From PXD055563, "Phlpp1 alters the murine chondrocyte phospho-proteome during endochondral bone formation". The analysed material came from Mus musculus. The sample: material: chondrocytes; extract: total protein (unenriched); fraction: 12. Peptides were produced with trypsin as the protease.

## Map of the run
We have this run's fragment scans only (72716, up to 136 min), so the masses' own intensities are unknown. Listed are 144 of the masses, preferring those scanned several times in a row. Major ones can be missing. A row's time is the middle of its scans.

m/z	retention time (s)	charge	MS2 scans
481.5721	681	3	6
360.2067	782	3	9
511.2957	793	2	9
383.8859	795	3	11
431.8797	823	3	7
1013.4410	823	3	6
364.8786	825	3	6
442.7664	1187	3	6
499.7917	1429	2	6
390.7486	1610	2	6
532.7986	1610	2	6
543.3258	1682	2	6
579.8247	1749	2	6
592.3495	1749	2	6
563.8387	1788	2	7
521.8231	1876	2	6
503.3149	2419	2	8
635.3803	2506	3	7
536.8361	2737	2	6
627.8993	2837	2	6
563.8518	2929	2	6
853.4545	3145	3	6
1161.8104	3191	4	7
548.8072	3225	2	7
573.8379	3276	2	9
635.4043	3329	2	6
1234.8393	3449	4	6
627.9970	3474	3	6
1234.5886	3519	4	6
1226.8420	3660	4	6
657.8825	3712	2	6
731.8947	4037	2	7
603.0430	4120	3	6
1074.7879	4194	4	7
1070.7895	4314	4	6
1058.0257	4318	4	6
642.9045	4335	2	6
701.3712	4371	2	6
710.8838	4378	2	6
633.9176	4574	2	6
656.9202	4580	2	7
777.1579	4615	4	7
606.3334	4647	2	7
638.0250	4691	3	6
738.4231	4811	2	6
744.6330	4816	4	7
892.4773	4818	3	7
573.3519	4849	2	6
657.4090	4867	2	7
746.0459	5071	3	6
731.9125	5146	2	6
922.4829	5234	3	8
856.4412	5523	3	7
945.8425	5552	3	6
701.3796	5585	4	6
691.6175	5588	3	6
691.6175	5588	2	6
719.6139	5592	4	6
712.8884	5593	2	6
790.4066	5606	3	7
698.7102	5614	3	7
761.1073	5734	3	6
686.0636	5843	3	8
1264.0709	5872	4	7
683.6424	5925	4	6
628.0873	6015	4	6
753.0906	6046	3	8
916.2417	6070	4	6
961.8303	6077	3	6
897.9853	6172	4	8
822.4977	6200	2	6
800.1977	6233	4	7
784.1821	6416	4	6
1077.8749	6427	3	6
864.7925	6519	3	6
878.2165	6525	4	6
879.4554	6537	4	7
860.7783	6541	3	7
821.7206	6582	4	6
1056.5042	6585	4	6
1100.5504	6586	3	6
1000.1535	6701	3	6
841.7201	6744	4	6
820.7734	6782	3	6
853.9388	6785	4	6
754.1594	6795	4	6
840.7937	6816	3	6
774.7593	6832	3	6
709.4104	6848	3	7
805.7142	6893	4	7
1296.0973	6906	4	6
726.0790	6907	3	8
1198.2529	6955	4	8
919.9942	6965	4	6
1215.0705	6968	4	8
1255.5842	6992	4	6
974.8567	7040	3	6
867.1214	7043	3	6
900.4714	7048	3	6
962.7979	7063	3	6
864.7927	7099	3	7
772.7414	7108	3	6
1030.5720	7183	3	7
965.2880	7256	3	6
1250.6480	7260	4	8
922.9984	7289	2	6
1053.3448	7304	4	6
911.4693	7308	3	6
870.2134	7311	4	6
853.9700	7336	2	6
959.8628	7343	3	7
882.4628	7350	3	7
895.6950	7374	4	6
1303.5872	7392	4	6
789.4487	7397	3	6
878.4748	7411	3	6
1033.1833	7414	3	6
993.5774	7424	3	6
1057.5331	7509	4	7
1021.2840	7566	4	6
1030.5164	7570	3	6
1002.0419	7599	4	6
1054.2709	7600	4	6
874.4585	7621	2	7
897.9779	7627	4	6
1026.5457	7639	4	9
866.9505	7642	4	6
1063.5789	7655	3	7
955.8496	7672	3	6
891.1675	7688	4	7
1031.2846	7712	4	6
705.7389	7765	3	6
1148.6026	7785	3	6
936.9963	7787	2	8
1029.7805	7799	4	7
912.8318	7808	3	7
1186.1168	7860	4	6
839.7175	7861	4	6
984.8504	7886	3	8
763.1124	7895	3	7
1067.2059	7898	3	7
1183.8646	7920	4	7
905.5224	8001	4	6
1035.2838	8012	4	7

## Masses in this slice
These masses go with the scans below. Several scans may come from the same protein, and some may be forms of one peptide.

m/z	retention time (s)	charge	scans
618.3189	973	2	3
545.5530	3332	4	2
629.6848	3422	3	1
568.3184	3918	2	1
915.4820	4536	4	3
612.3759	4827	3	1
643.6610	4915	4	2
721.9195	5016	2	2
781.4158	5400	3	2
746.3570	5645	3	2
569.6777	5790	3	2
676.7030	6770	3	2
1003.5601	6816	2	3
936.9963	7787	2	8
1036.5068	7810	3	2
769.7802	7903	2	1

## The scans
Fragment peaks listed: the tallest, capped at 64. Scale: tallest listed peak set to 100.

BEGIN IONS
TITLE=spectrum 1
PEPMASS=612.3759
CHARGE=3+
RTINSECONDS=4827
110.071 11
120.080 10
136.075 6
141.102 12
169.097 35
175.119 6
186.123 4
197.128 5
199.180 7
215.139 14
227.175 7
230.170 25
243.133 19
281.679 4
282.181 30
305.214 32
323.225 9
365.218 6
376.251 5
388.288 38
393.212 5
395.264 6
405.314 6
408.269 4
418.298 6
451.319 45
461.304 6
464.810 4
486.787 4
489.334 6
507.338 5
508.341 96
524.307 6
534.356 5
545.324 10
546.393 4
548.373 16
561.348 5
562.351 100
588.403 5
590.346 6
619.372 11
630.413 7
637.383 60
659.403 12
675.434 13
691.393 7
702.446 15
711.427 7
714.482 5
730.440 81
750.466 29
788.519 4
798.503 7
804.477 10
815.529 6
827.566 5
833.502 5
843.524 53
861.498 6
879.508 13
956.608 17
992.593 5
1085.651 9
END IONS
Peptide matches: {"K[+304.2071]EPALLELEGK[+304.2071]": 0.98}
Protein: Adenylyl cyclase-associated protein 1 (Cap1, P40124)
Fragment assignments: y1 at 451.319, y2 at 508.341, y3 at 637.383, y4 at 750.466, y5 at 879.508, y6 at 992.593, b2 at 562.351, b2 2+ at 281.679, b3 at 659.403, b4 at 730.440, b5 at 843.524, b6 at 956.608, b7 at 1085.651, y3-H2O at 619.372, y5-H2O at 861.498, b2-NH3 at 545.324, a1 at 405.314, a2 at 534.356, a4 at 702.446, a5 at 815.529, int(PA-CO) at 141.102, int(PA) at 169.097, int(LL-CO) at 199.180, int(LE-CO) at 215.139, int(LL) at 227.175, int(LE) at 243.133, int(PAL) at 282.181, int(PALL) at 395.264, int(PALLE) at 524.307, cleaved tag at 305.214

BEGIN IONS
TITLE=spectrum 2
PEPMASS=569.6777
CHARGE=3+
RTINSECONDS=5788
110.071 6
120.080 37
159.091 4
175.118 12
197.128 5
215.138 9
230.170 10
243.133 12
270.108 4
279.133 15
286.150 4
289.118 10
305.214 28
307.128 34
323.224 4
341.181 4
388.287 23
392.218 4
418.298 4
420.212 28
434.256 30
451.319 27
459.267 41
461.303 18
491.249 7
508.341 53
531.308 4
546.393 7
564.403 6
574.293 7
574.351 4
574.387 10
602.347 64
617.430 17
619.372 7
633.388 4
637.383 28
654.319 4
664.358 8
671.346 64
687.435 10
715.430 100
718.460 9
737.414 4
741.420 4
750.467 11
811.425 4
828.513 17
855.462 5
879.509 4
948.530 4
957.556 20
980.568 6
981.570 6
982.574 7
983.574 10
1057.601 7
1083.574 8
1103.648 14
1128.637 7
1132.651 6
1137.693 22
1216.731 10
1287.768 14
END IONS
Compared with scan 1, this peptide measures about 128.09 Da lighter. Recurring here: scan 1's y1, y2, y3, y4 and y5. Shifted by that mass: that scan's b2 to 434.256 (b1 here), b3 to 531.308 (b2 here), b4 to 602.347 (b3 here), b5 to 715.430 (b4 here), b6 to 828.513 (b5 here).
Peptide matches: {"[+304.2071]-EPALLELEGK[+304.2071]": 0.99}
Protein: Adenylyl cyclase-associated protein 1 (Cap1, P40124)
Fragment assignments: y1 at 451.319, y2 at 508.341, y3 at 637.383, y4 at 750.467, y5 at 879.509, b1 at 434.256, b2 at 531.308, b3 at 602.347, b4 at 715.430, b5 at 828.513, b6 at 957.556, y3-H2O at 619.372, a3 at 574.351, a4 at 687.435, cleaved tag at 305.214

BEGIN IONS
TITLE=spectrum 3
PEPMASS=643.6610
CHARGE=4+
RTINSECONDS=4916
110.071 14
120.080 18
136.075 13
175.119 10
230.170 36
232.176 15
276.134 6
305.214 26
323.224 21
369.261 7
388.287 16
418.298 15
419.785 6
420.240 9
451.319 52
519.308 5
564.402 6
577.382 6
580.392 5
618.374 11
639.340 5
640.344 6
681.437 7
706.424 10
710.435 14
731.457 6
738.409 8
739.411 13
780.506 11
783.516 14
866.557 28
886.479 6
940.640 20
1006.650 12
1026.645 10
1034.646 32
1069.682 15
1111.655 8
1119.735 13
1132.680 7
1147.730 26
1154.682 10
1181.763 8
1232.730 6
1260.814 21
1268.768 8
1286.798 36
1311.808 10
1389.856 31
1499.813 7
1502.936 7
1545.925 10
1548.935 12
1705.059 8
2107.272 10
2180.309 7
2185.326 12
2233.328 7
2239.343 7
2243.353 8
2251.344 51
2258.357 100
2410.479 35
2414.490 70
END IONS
Peptide matches: {"[+304.2071]-K[+304.2071]EPALLELEGK[+304.2071]K[+304.2071]": 0.99}
Protein: Adenylyl cyclase-associated protein 1 (Cap1, P40124)
Fragment assignments: y1 at 451.319, y3 at 940.640, y4 at 1069.682, y6 at 1311.808, b1 2+ at 369.261, b2 at 866.557, b4 at 1034.646, b5 at 1147.730, b6 at 1260.814, b7 at 1389.856, b8 at 1502.936, a4 at 1006.650, a5 at 1119.735, cleaved tag at 305.214

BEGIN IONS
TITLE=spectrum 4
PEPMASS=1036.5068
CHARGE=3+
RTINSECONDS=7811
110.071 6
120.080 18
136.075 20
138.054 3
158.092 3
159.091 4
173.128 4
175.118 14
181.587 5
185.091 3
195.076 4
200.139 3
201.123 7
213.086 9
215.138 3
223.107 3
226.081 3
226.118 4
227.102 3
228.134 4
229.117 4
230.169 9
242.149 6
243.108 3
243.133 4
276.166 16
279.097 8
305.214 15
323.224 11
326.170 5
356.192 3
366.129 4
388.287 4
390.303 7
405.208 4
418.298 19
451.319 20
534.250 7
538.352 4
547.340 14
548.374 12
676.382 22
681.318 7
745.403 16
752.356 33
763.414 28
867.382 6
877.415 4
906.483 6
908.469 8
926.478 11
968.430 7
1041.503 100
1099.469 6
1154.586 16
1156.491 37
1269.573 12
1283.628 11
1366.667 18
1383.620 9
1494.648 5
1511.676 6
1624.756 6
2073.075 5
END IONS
Peptide matches: {"[+304.2071]-LEESYDLETVLQNLGMTDAFEETR": 0.99}
Protein: Serpin B8 (Serpinb8, O08800)
Fragment assignments: y1 at 175.118, y2 at 276.166, y3 at 405.208, y4 at 534.250, y5 at 681.318, y6 at 752.356, y7 at 867.382, y8 at 968.430, y9 at 1099.469, y10 at 1156.491, y11 at 1269.573, y12 at 1383.620, y13 at 1511.676, y14 at 1624.756, b1 at 418.298, b2 at 547.340, b3 at 676.382, b4 at 763.414, b5 at 926.478, b6 at 1041.503, b7 at 1154.586, b8 at 1283.628, y1-NH3 at 158.092, y13-NH3 at 1494.648, b4-H2O at 745.403, b5-H2O at 908.469, b9-H2O at 1366.667, a1 at 390.303, int(TV-CO) at 173.128, int(NL-CO) at 200.139, int(TV) at 201.123, int(LE-CO) at 215.138, int(NL) at 228.134, int(DL) at 229.117, int(LQ) at 242.149, int(QN) at 243.108, int(LE) at 243.133, int(YD) at 279.097, int(LQN) at 356.192, int(SYD) at 366.129, imm. F at 120.080, imm. Y at 136.075, cleaved tag at 305.214

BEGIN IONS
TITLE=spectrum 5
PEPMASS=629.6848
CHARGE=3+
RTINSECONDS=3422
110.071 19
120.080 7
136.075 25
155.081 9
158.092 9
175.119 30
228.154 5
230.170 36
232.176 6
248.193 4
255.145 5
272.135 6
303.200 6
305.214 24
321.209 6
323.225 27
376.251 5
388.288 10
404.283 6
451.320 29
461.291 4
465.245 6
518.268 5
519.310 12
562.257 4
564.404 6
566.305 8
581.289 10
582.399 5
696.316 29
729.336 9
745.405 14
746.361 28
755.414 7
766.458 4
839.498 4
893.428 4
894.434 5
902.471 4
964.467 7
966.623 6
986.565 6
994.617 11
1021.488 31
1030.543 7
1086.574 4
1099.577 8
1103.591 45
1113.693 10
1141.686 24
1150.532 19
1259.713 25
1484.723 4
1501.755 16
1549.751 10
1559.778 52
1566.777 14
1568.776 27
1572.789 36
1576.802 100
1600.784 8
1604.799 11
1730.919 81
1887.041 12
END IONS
Peptide matches: {"[+304.2071]-K[+304.2071]EGAFPMTQNR": 0.99}
Protein: Conserved oligomeric Golgi complex subunit 1 (Cog1, Q9Z160)
Fragment assignments: y1 at 175.119, y4 at 518.268, y6 at 746.361, y7 at 893.428, y8 at 964.467, y9 at 1021.488, y10 at 1150.532, b4 at 994.617, b5 at 1141.686, y1-NH3 at 158.092, y2-NH3 at 272.135, y6-NH3 at 729.336, a4 at 966.623, a5 at 1113.693, parent at 1887.041, imm. F at 120.080, cleaved tag at 305.214

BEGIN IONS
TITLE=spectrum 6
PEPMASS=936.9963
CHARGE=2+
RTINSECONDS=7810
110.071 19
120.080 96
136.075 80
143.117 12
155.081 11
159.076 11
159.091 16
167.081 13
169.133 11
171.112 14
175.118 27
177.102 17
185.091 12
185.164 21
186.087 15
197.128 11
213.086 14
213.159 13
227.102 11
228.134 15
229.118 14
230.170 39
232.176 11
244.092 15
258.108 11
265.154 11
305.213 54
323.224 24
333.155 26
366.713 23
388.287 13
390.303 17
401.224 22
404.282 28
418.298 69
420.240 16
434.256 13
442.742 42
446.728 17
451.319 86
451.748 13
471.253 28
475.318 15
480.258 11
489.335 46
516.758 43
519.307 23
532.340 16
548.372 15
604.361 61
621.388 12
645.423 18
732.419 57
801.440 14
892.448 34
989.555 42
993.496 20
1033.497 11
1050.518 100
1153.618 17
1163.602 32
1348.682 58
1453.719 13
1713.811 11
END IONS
Peptide matches: {"[+304.2071]-LADQC[+57.0215]TGLQGFLVF": 0.99}
Protein: Tubulin alpha-1B chain (Tuba1b, P05213) (or a close relative)
Fragment assignments: y2 at 265.154, b1 at 418.298, b2 at 489.335, b3 at 604.361, b4 at 732.419, b5 at 892.448, b6 at 993.496, b7 at 1050.518, b8 at 1163.602, b10 at 1348.682, b7-NH3 at 1033.497, a1 at 390.303, int(QGF) at 333.155, imm. F at 120.080, cleaved tag at 305.213

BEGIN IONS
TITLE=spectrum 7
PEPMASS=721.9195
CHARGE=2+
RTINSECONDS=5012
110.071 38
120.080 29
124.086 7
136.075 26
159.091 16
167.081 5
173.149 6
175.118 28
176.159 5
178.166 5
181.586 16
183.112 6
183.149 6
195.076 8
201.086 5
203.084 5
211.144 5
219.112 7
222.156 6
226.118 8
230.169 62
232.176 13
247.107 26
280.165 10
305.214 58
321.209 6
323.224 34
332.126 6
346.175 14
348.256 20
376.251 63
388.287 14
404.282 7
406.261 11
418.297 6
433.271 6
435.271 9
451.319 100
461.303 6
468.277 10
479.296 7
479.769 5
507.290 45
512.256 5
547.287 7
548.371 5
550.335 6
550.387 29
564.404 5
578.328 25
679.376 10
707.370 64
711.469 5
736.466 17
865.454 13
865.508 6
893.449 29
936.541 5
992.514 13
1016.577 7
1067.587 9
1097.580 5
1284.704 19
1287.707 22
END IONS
Peptide matches: {"[+304.2071]-AMAEWVK[+304.2071]": 0.99}
Protein: Splicing regulator SDE2 (Sde2, Q8K1J5)
Fragment assignments: y1 at 451.319, y2 at 550.387, y3 at 736.466, y4 at 865.508, y5 at 936.541, y6 at 1067.587, b1 at 376.251, b2 at 507.290, b3 at 578.328, b4 at 707.370, b5 at 893.449, b6 at 992.514, a1 at 348.256, a2 at 479.296, a3 at 550.335, a4 at 679.376, a5 at 865.454, int(AE) at 201.086, int(MA) at 203.084, int(MAE) at 332.126, imm. W at 159.091, cleaved tag at 305.214

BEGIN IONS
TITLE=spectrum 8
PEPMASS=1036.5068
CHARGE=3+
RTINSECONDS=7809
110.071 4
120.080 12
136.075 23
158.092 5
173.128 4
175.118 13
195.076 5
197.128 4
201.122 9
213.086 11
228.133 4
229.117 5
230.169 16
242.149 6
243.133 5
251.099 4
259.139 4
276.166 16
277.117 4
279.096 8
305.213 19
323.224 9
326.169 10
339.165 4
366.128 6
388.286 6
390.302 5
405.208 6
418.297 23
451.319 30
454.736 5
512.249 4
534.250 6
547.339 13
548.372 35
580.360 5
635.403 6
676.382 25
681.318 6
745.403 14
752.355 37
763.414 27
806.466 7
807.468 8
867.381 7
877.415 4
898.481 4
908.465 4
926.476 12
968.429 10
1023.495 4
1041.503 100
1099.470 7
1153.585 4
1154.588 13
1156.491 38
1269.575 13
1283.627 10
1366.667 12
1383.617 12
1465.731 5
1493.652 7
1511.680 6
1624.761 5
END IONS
Same precursor as scan 4 and at about the same time. The peaks in common include that scan's y7, y8, y9, y10, y11, y12, y13 and y14.
Peptide matches: {"[+304.2071]-LEESYDLETVLQNLGMTDAFEETR": 0.99}
Protein: Serpin B8 (Serpinb8, O08800)
Fragment assignments: y1 at 175.118, y2 at 276.166, y3 at 405.208, y4 at 534.250, y5 at 681.318, y6 at 752.355, y7 at 867.381, y8 at 968.429, y9 at 1099.470, y10 at 1156.491, y11 at 1269.575, y12 at 1383.617, y13 at 1511.680, y14 at 1624.761, b1 at 418.297, b2 at 547.339, b3 at 676.382, b4 at 763.414, b5 at 926.476, b6 at 1041.503, b7 at 1154.588, b8 at 1283.627, y1-NH3 at 158.092, y2-NH3 at 259.139, y13-H2O at 1493.652, b4-H2O at 745.403, b5-H2O at 908.465, b6-H2O at 1023.495, b9-H2O at 1366.667, b10-H2O at 1465.731, a1 at 390.302, a5 at 898.481, int(TV-CO) at 173.128, int(TV) at 201.122, int(NL) at 228.133, int(DL) at 229.117, int(LQ) at 242.149, int(LE) at 243.133, int(FE) at 277.117, int(YD) at 279.096, int(SYD) at 366.128, imm. F at 120.080, imm. Y at 136.075, cleaved tag at 305.213

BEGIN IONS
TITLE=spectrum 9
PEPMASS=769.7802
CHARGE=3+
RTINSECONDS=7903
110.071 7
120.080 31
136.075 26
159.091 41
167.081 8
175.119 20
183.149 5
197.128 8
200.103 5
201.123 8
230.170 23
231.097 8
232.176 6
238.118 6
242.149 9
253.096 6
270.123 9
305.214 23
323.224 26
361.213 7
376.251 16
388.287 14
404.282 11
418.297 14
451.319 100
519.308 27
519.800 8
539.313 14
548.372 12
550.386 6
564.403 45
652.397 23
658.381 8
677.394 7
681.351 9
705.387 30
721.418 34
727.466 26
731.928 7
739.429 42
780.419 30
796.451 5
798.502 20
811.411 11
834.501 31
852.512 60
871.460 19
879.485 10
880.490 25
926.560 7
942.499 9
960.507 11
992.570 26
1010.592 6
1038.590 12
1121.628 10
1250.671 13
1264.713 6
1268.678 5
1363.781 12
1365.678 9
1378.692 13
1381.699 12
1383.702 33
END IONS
Peptide matches: {"[+304.2071]-AYLSIWTELQAYIK[+304.2071]": 0.99}
Protein: Adenylyl cyclase-associated protein 1 (Cap1, P40124)
Fragment assignments: y1 at 451.319, y2 at 564.403, y3 at 727.466, y4 at 798.502, y5 at 926.560, b1 at 376.251, b2 at 539.313, b3 at 652.397, b4 at 739.429, b5 at 852.512, b6 at 1038.590, b8 at 1268.678, b4-H2O at 721.418, b5-H2O at 834.501, b7-H2O at 1121.628, b8-H2O at 1250.671, a6 at 1010.592, int(QA) at 200.103, int(LS) at 201.123, int(TE) at 231.097, int(LQ) at 242.149, imm. Y at 136.075, imm. W at 159.091, cleaved tag at 305.214
Likely interfering peptide: [+304.2071]-FDGGVVIAADMLGSYGSLAR [z=3] - y1 at 175.119, b4 at 681.351, b5 at 780.419, b6 at 879.485, b7 at 992.570

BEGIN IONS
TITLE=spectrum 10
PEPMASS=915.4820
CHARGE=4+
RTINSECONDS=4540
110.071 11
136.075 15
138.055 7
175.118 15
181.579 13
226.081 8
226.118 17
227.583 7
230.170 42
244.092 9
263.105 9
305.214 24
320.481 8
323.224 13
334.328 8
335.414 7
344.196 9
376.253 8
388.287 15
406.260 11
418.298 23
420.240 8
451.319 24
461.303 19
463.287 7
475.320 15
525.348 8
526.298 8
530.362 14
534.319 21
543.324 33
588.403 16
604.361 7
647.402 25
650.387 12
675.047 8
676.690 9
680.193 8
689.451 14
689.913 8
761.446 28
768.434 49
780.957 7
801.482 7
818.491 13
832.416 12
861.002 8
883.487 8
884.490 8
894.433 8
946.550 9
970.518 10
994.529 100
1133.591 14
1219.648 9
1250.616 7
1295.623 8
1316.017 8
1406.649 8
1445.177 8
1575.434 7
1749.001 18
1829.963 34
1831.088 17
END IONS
Peptide matches: {"[+304.2071]-LGLTEQASDPK[+304.2071]PGASTEGSTEPEPQPLTGR": 0.90}
Protein: Telomeric repeat-binding factor 2-interacting protein 1 (Terf2ip, Q91VL8)
Fragment assignments: y1 at 175.118, y5 at 543.324, y7 at 768.434, y9 at 994.529, b1 at 418.298, b2 at 475.320, b3 at 588.403, b4 at 689.451, b5 at 818.491, b6 at 946.550, b9 at 1219.648, b11 at 1749.001, y5-NH3 at 526.298, parent 2+ at 1829.963, int(PGA) at 226.118, cleaved tag at 305.214

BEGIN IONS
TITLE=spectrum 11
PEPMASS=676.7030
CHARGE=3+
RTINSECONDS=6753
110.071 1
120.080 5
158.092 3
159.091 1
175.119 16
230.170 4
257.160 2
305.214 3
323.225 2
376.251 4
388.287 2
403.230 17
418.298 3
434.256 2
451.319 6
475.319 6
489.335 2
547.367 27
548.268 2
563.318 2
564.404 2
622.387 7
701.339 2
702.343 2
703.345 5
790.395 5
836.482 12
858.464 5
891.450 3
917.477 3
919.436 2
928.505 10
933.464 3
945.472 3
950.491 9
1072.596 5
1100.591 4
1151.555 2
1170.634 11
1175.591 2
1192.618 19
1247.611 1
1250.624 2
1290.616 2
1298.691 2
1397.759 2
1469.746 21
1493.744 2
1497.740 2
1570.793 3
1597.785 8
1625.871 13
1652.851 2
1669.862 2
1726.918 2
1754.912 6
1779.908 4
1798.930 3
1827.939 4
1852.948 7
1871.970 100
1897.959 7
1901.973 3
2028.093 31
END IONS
Peptide matches: {"[+304.2071]-AVFVDLEPTVIDEVR + a sodium ion in place of a proton (+21.982 Da) (site open)": 0.90}
Protein: Tubulin alpha-1B chain (Tuba1b, P05213) (or a close relative)
Fragment assignments: y1 at 175.119, y3 at 403.230, y8 at 928.505, y10 at 1170.634, y14 at 1652.851, b1 at 376.251, b2 at 475.319, b3 at 622.387, b5 at 858.464, b7 at 1100.591, b9 at 1298.691, b10 at 1397.759, b12 at 1625.871, b13 at 1754.912, y1-NH3 at 158.092, y2-NH3 at 257.160, y11-NH3 at 1290.616, a7 at 1072.596, a13 at 1726.918, parent at 2028.093, imm. F at 120.080, cleaved tag at 305.214

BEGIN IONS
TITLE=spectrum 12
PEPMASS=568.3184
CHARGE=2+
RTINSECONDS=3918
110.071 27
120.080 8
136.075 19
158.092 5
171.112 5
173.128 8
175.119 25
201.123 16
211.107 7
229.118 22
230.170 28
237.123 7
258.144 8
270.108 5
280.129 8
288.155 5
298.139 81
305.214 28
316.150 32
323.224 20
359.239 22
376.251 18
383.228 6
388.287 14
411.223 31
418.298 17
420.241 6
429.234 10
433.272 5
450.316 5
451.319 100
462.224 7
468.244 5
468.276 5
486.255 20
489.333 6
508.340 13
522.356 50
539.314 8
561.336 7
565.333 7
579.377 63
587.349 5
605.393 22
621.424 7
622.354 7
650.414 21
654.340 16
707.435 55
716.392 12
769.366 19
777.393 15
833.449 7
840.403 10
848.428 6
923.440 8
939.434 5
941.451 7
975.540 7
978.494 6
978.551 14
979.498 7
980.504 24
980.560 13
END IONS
Peptide matches: {"[+304.2071]-DELDALR": 0.90}
Protein: Girdin (Ccdc88a, Q5SNZ0)
Fragment assignments: y1 at 175.119, y3 at 359.239, y5 at 587.349, y6 at 716.392, b1 at 420.241, b4 at 777.393, b5 at 848.428, y1-NH3 at 158.092, cleaved tag at 305.214

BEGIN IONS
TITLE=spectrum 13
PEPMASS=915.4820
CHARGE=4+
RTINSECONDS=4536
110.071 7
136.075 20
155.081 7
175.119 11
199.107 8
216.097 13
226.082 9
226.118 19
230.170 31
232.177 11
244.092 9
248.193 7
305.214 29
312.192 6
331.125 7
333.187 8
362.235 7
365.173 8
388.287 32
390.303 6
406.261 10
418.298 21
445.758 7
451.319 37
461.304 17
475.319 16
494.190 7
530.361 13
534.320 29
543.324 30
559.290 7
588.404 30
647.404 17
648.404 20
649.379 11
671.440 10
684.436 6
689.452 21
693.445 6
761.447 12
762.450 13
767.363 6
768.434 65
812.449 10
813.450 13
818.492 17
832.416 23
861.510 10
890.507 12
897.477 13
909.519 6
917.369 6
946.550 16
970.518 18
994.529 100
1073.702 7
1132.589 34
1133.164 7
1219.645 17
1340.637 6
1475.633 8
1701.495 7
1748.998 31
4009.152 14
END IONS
The same precursor as scan 10 and at about the same time. Recurring here: scan 10's b5, b6, b9, b11, y1, y5, y7 and y9.
Peptide matches: {"[+304.2071]-LGLTEQASDPK[+304.2071]PGASTEGSTEPEPQPLTGR": 0.90}
Protein: Telomeric repeat-binding factor 2-interacting protein 1 (Terf2ip, Q91VL8)
Fragment assignments: y1 at 175.119, y3 at 333.187, y5 at 543.324, y7 at 768.434, y8 at 897.477, y9 at 994.529, b1 at 418.298, b2 at 475.319, b3 at 588.404, b4 at 689.452, b5 at 818.492, b6 at 946.550, b9 at 1219.645, b11 at 1748.998, b4-H2O at 671.440, a1 at 390.303, int(GAS) at 216.097, int(PGA) at 226.118, int(PLT) at 312.192, int(PK[+304.2071]PG) at 684.436, cleaved tag at 305.214

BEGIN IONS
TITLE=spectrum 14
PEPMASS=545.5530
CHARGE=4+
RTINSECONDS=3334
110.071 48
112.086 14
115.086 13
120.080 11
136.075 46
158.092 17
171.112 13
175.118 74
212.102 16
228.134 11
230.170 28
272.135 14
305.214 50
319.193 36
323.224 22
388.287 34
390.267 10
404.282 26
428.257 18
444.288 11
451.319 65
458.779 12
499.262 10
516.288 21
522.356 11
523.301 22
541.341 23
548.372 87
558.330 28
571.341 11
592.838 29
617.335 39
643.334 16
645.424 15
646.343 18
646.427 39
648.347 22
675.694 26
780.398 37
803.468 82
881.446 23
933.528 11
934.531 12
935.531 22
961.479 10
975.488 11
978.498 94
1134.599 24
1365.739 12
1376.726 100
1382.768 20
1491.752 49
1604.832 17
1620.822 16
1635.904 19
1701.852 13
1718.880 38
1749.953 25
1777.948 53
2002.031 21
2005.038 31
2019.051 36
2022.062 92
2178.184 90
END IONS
Peptide matches: {"[+304.2071]-RNLDIERPTYTNLNR": 0.99}
Protein: Tubulin alpha-1B chain (Tuba1b, P05213) (or a close relative)
Fragment assignments: y1 at 175.118, y4 at 516.288, y5 at 617.335, y6 at 780.398, y7 at 881.446, y8 at 978.498, y9 at 1134.599, y11 at 1376.726, y12 at 1491.752, y13 at 1604.832, y14 at 1718.880, b4 at 803.468, b5 2+ at 458.779, b6 2+ at 523.301, b12 at 1777.948, y1-NH3 at 158.092, y2-NH3 at 272.135, y4-NH3 at 499.262, y8-NH3 at 961.479, y14-NH3 at 1701.852, b2-NH3 at 558.330, b7-NH3 2+ at 592.838, b9-NH3 at 1382.768, a12 at 1749.953, int(NL) at 228.134, imm. R-NH3 at 112.086, imm. Y at 136.075, cleaved tag at 305.214

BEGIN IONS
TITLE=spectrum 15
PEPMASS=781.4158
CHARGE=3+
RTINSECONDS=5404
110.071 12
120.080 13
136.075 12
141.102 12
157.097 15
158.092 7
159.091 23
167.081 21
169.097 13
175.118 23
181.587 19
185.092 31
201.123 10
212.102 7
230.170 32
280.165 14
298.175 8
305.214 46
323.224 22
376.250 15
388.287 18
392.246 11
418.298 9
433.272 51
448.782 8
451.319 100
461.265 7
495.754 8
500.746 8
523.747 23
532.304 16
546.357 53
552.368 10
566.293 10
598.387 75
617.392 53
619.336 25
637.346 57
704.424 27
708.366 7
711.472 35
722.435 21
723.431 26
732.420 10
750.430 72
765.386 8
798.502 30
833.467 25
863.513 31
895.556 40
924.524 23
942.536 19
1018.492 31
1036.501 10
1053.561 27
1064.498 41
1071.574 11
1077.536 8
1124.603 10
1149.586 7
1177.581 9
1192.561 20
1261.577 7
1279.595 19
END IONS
Peptide matches: {"[+304.2071]-QLASEEDDSPAPSLFK[+304.2071]": 0.99}
Protein: Conserved oligomeric Golgi complex subunit 1 (Cog1, Q9Z160)
Fragment assignments: y1 at 451.319, y2 at 598.387, y3 at 711.472, y4 at 798.502, y5 at 895.556, b1 at 433.272, b2 at 546.357, b3 at 617.392, b4 at 704.424, b5 at 833.467, b7 at 1077.536, b8 at 1192.561, b9 at 1279.595, b9-H2O at 1261.577, int(PSL-H2O) at 280.165, int(PSL) at 298.175, imm. F at 120.080, cleaved tag at 305.214

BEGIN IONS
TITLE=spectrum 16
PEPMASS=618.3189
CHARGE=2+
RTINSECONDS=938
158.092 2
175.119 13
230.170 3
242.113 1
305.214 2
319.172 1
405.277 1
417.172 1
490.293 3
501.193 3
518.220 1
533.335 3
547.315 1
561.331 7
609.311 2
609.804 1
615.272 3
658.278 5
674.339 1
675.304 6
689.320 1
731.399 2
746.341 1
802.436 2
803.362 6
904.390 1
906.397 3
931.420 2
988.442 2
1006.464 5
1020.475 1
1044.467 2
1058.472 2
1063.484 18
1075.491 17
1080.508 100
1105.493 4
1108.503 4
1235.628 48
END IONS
Peptide matches: {"[+304.2071]-NQPSGEGSR": 0.80, "anything else": 0.20}
Protein: Ataxin-1-like (Atxn1l, P0C7T6), if the peptide is right
Fragment assignments: y1 at 175.119, y3 at 319.172, y7 at 689.320, b2 at 547.315, b4 at 731.399, y1-NH3 at 158.092, parent-H2O 2+ at 609.311, parent-NH3 2+ at 609.804, parent at 1235.628, cleaved tag at 305.214

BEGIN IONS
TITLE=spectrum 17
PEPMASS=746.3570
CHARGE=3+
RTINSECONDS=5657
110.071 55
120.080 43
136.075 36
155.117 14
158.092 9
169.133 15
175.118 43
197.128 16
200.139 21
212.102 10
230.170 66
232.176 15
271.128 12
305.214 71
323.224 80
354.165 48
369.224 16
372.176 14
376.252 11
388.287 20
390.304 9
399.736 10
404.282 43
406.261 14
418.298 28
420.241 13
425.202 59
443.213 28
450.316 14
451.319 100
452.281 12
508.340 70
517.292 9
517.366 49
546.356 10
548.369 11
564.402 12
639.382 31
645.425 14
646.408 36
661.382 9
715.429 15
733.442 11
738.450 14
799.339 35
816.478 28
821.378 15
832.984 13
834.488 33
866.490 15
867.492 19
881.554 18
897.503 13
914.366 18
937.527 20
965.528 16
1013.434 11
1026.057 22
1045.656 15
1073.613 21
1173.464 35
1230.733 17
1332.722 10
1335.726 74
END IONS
Peptide matches: {"[+304.2071]-VLESTMVC[+57.0215]VDNSEYMR": 0.99}
Protein: 26S proteasome non-ATPase regulatory subunit 4 (Psmd4, O35226)
Fragment assignments: y1 at 175.118, y6 at 799.339, y7 at 914.366, y8 at 1013.434, y9 at 1173.464, b1 at 404.282, b2 at 517.366, b3 at 646.408, b4 at 733.442, b5 at 834.488, b6 at 965.528, y1-NH3 at 158.092, b4-H2O at 715.429, b5-H2O at 816.478, a6 at 937.527, imm. Y at 136.075, cleaved tag at 305.214

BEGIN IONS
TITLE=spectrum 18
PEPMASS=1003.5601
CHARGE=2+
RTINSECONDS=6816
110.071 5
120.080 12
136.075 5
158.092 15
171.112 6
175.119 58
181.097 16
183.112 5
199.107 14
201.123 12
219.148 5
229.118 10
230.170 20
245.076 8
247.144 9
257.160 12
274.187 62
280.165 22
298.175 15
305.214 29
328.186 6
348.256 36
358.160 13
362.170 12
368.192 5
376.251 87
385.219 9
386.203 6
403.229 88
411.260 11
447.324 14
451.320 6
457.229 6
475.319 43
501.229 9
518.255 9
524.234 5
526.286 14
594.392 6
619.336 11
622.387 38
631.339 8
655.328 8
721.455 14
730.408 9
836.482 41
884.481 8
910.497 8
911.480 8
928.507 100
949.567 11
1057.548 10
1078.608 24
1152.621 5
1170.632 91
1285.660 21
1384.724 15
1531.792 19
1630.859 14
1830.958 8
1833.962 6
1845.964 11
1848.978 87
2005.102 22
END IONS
Compared with scan 11, the neutral mass is about 21.98 Da lighter. The peaks in common include that scan's b1, b2, b3, y1, y3, y8 and y10. Moved by the same mass: scan 11's b5 to 836.482, b7 to 1078.608, y14 to 1630.859.
Peptide matches: {"[+304.2071]-AVFVDLEPTVIDEVR": 0.99}
Protein: Tubulin alpha-1B chain (Tuba1b, P05213) (or a close relative)
Fragment assignments: y1 at 175.119, y2 at 274.187, y3 at 403.229, y4 at 518.255, y5 at 631.339, y6 at 730.408, y8 at 928.507, y9 at 1057.548, y10 at 1170.632, y11 at 1285.660, y12 at 1384.724, y13 at 1531.792, y14 at 1630.859, b1 at 376.251, b2 at 475.319, b3 at 622.387, b4 at 721.455, b5 at 836.482, b6 at 949.567, b7 at 1078.608, y1-NH3 at 158.092, y2-NH3 at 257.160, y3-H2O at 385.219, y3-NH3 at 386.203, y4-NH3 at 501.229, y8-H2O at 910.497, y8-NH3 at 911.480, y10-H2O at 1152.621, a1 at 348.256, a2 at 447.324, a3 at 594.392, int(PT-CO) at 171.112, int(PT-H2O) at 181.097, int(TV-H2O) at 183.112, int(PT) at 199.107, int(TV) at 201.123, int(VF-CO) at 219.148, int(DL) at 229.118, int(DE) at 245.076, int(VF) at 247.144, int(PTV-H2O) at 280.165, int(PTV) at 298.175, int(VDL) at 328.186, int(DLE) at 358.160, int(FVD) at 362.170, int(PTVI) at 411.260, int(VDLE) at 457.229, int(PTVID) at 526.286, int(PTVIDE) at 655.328, imm. F at 120.080, cleaved tag at 305.214

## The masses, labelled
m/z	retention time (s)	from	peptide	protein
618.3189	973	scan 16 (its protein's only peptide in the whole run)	[+304.2071]-NQPSGEGSR (uncertain)	Atxn1l, if the peptide is right (rests on one peptide)
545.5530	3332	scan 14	[+304.2071]-RNLDIERPTYTNLNR	Tuba1b (or a close relative)
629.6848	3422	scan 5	[+304.2071]-K[+304.2071]EGAFPMTQNR	Cog1
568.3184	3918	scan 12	[+304.2071]-DELDALR	Ccdc88a
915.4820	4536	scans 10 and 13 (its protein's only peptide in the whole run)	[+304.2071]-LGLTEQASDPK[+304.2071]PGASTEGSTEPEPQPLTGR	Terf2ip (rests on one peptide)
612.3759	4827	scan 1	K[+304.2071]EPALLELEGK[+304.2071]	Cap1
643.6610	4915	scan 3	[+304.2071]-K[+304.2071]EPALLELEGK[+304.2071]K[+304.2071]	Cap1
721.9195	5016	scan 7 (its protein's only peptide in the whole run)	[+304.2071]-AMAEWVK[+304.2071]	Sde2 (rests on one peptide)
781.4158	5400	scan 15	[+304.2071]-QLASEEDDSPAPSLFK[+304.2071]	Cog1
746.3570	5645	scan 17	[+304.2071]-VLESTMVC[+57.0215]VDNSEYMR	Psmd4
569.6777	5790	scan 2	[+304.2071]-EPALLELEGK[+304.2071]	Cap1
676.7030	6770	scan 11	[+304.2071]-AVFVDLEPTVIDEVR with a sodium ion in place of a proton (+21.982 Da); the site is not settled	Tuba1b (or a close relative)
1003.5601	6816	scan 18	[+304.2071]-AVFVDLEPTVIDEVR	Tuba1b (or a close relative)
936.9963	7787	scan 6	[+304.2071]-LADQC[+57.0215]TGLQGFLVF	Tuba1b (or a close relative)
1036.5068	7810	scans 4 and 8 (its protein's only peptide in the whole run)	[+304.2071]-LEESYDLETVLQNLGMTDAFEETR	Serpinb8 (rests on one peptide)
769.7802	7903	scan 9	[+304.2071]-AYLSIWTELQAYIK[+304.2071]	Cap1

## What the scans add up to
- Scans 1, 2, 3 and 9: 4 peptides of Adenylyl cyclase-associated protein 1 (Cap1, P40124). These scans cover residues 184-197 and 316-327 of its 474 residues.
- Scans 5 and 15: 2 peptides of Conserved oligomeric Golgi complex subunit 1 (Cog1, Q9Z160). These scans cover residues 793-803 and 956-971 of its 980 residues.
- Scans 6, 11, 14 and 18: 3 peptides of Tubulin alpha-1B chain (Tuba1b, P05213). These scans cover residues 65-79, 125-138 and 215-229 of its 451 residues. Each could also come from a close relative.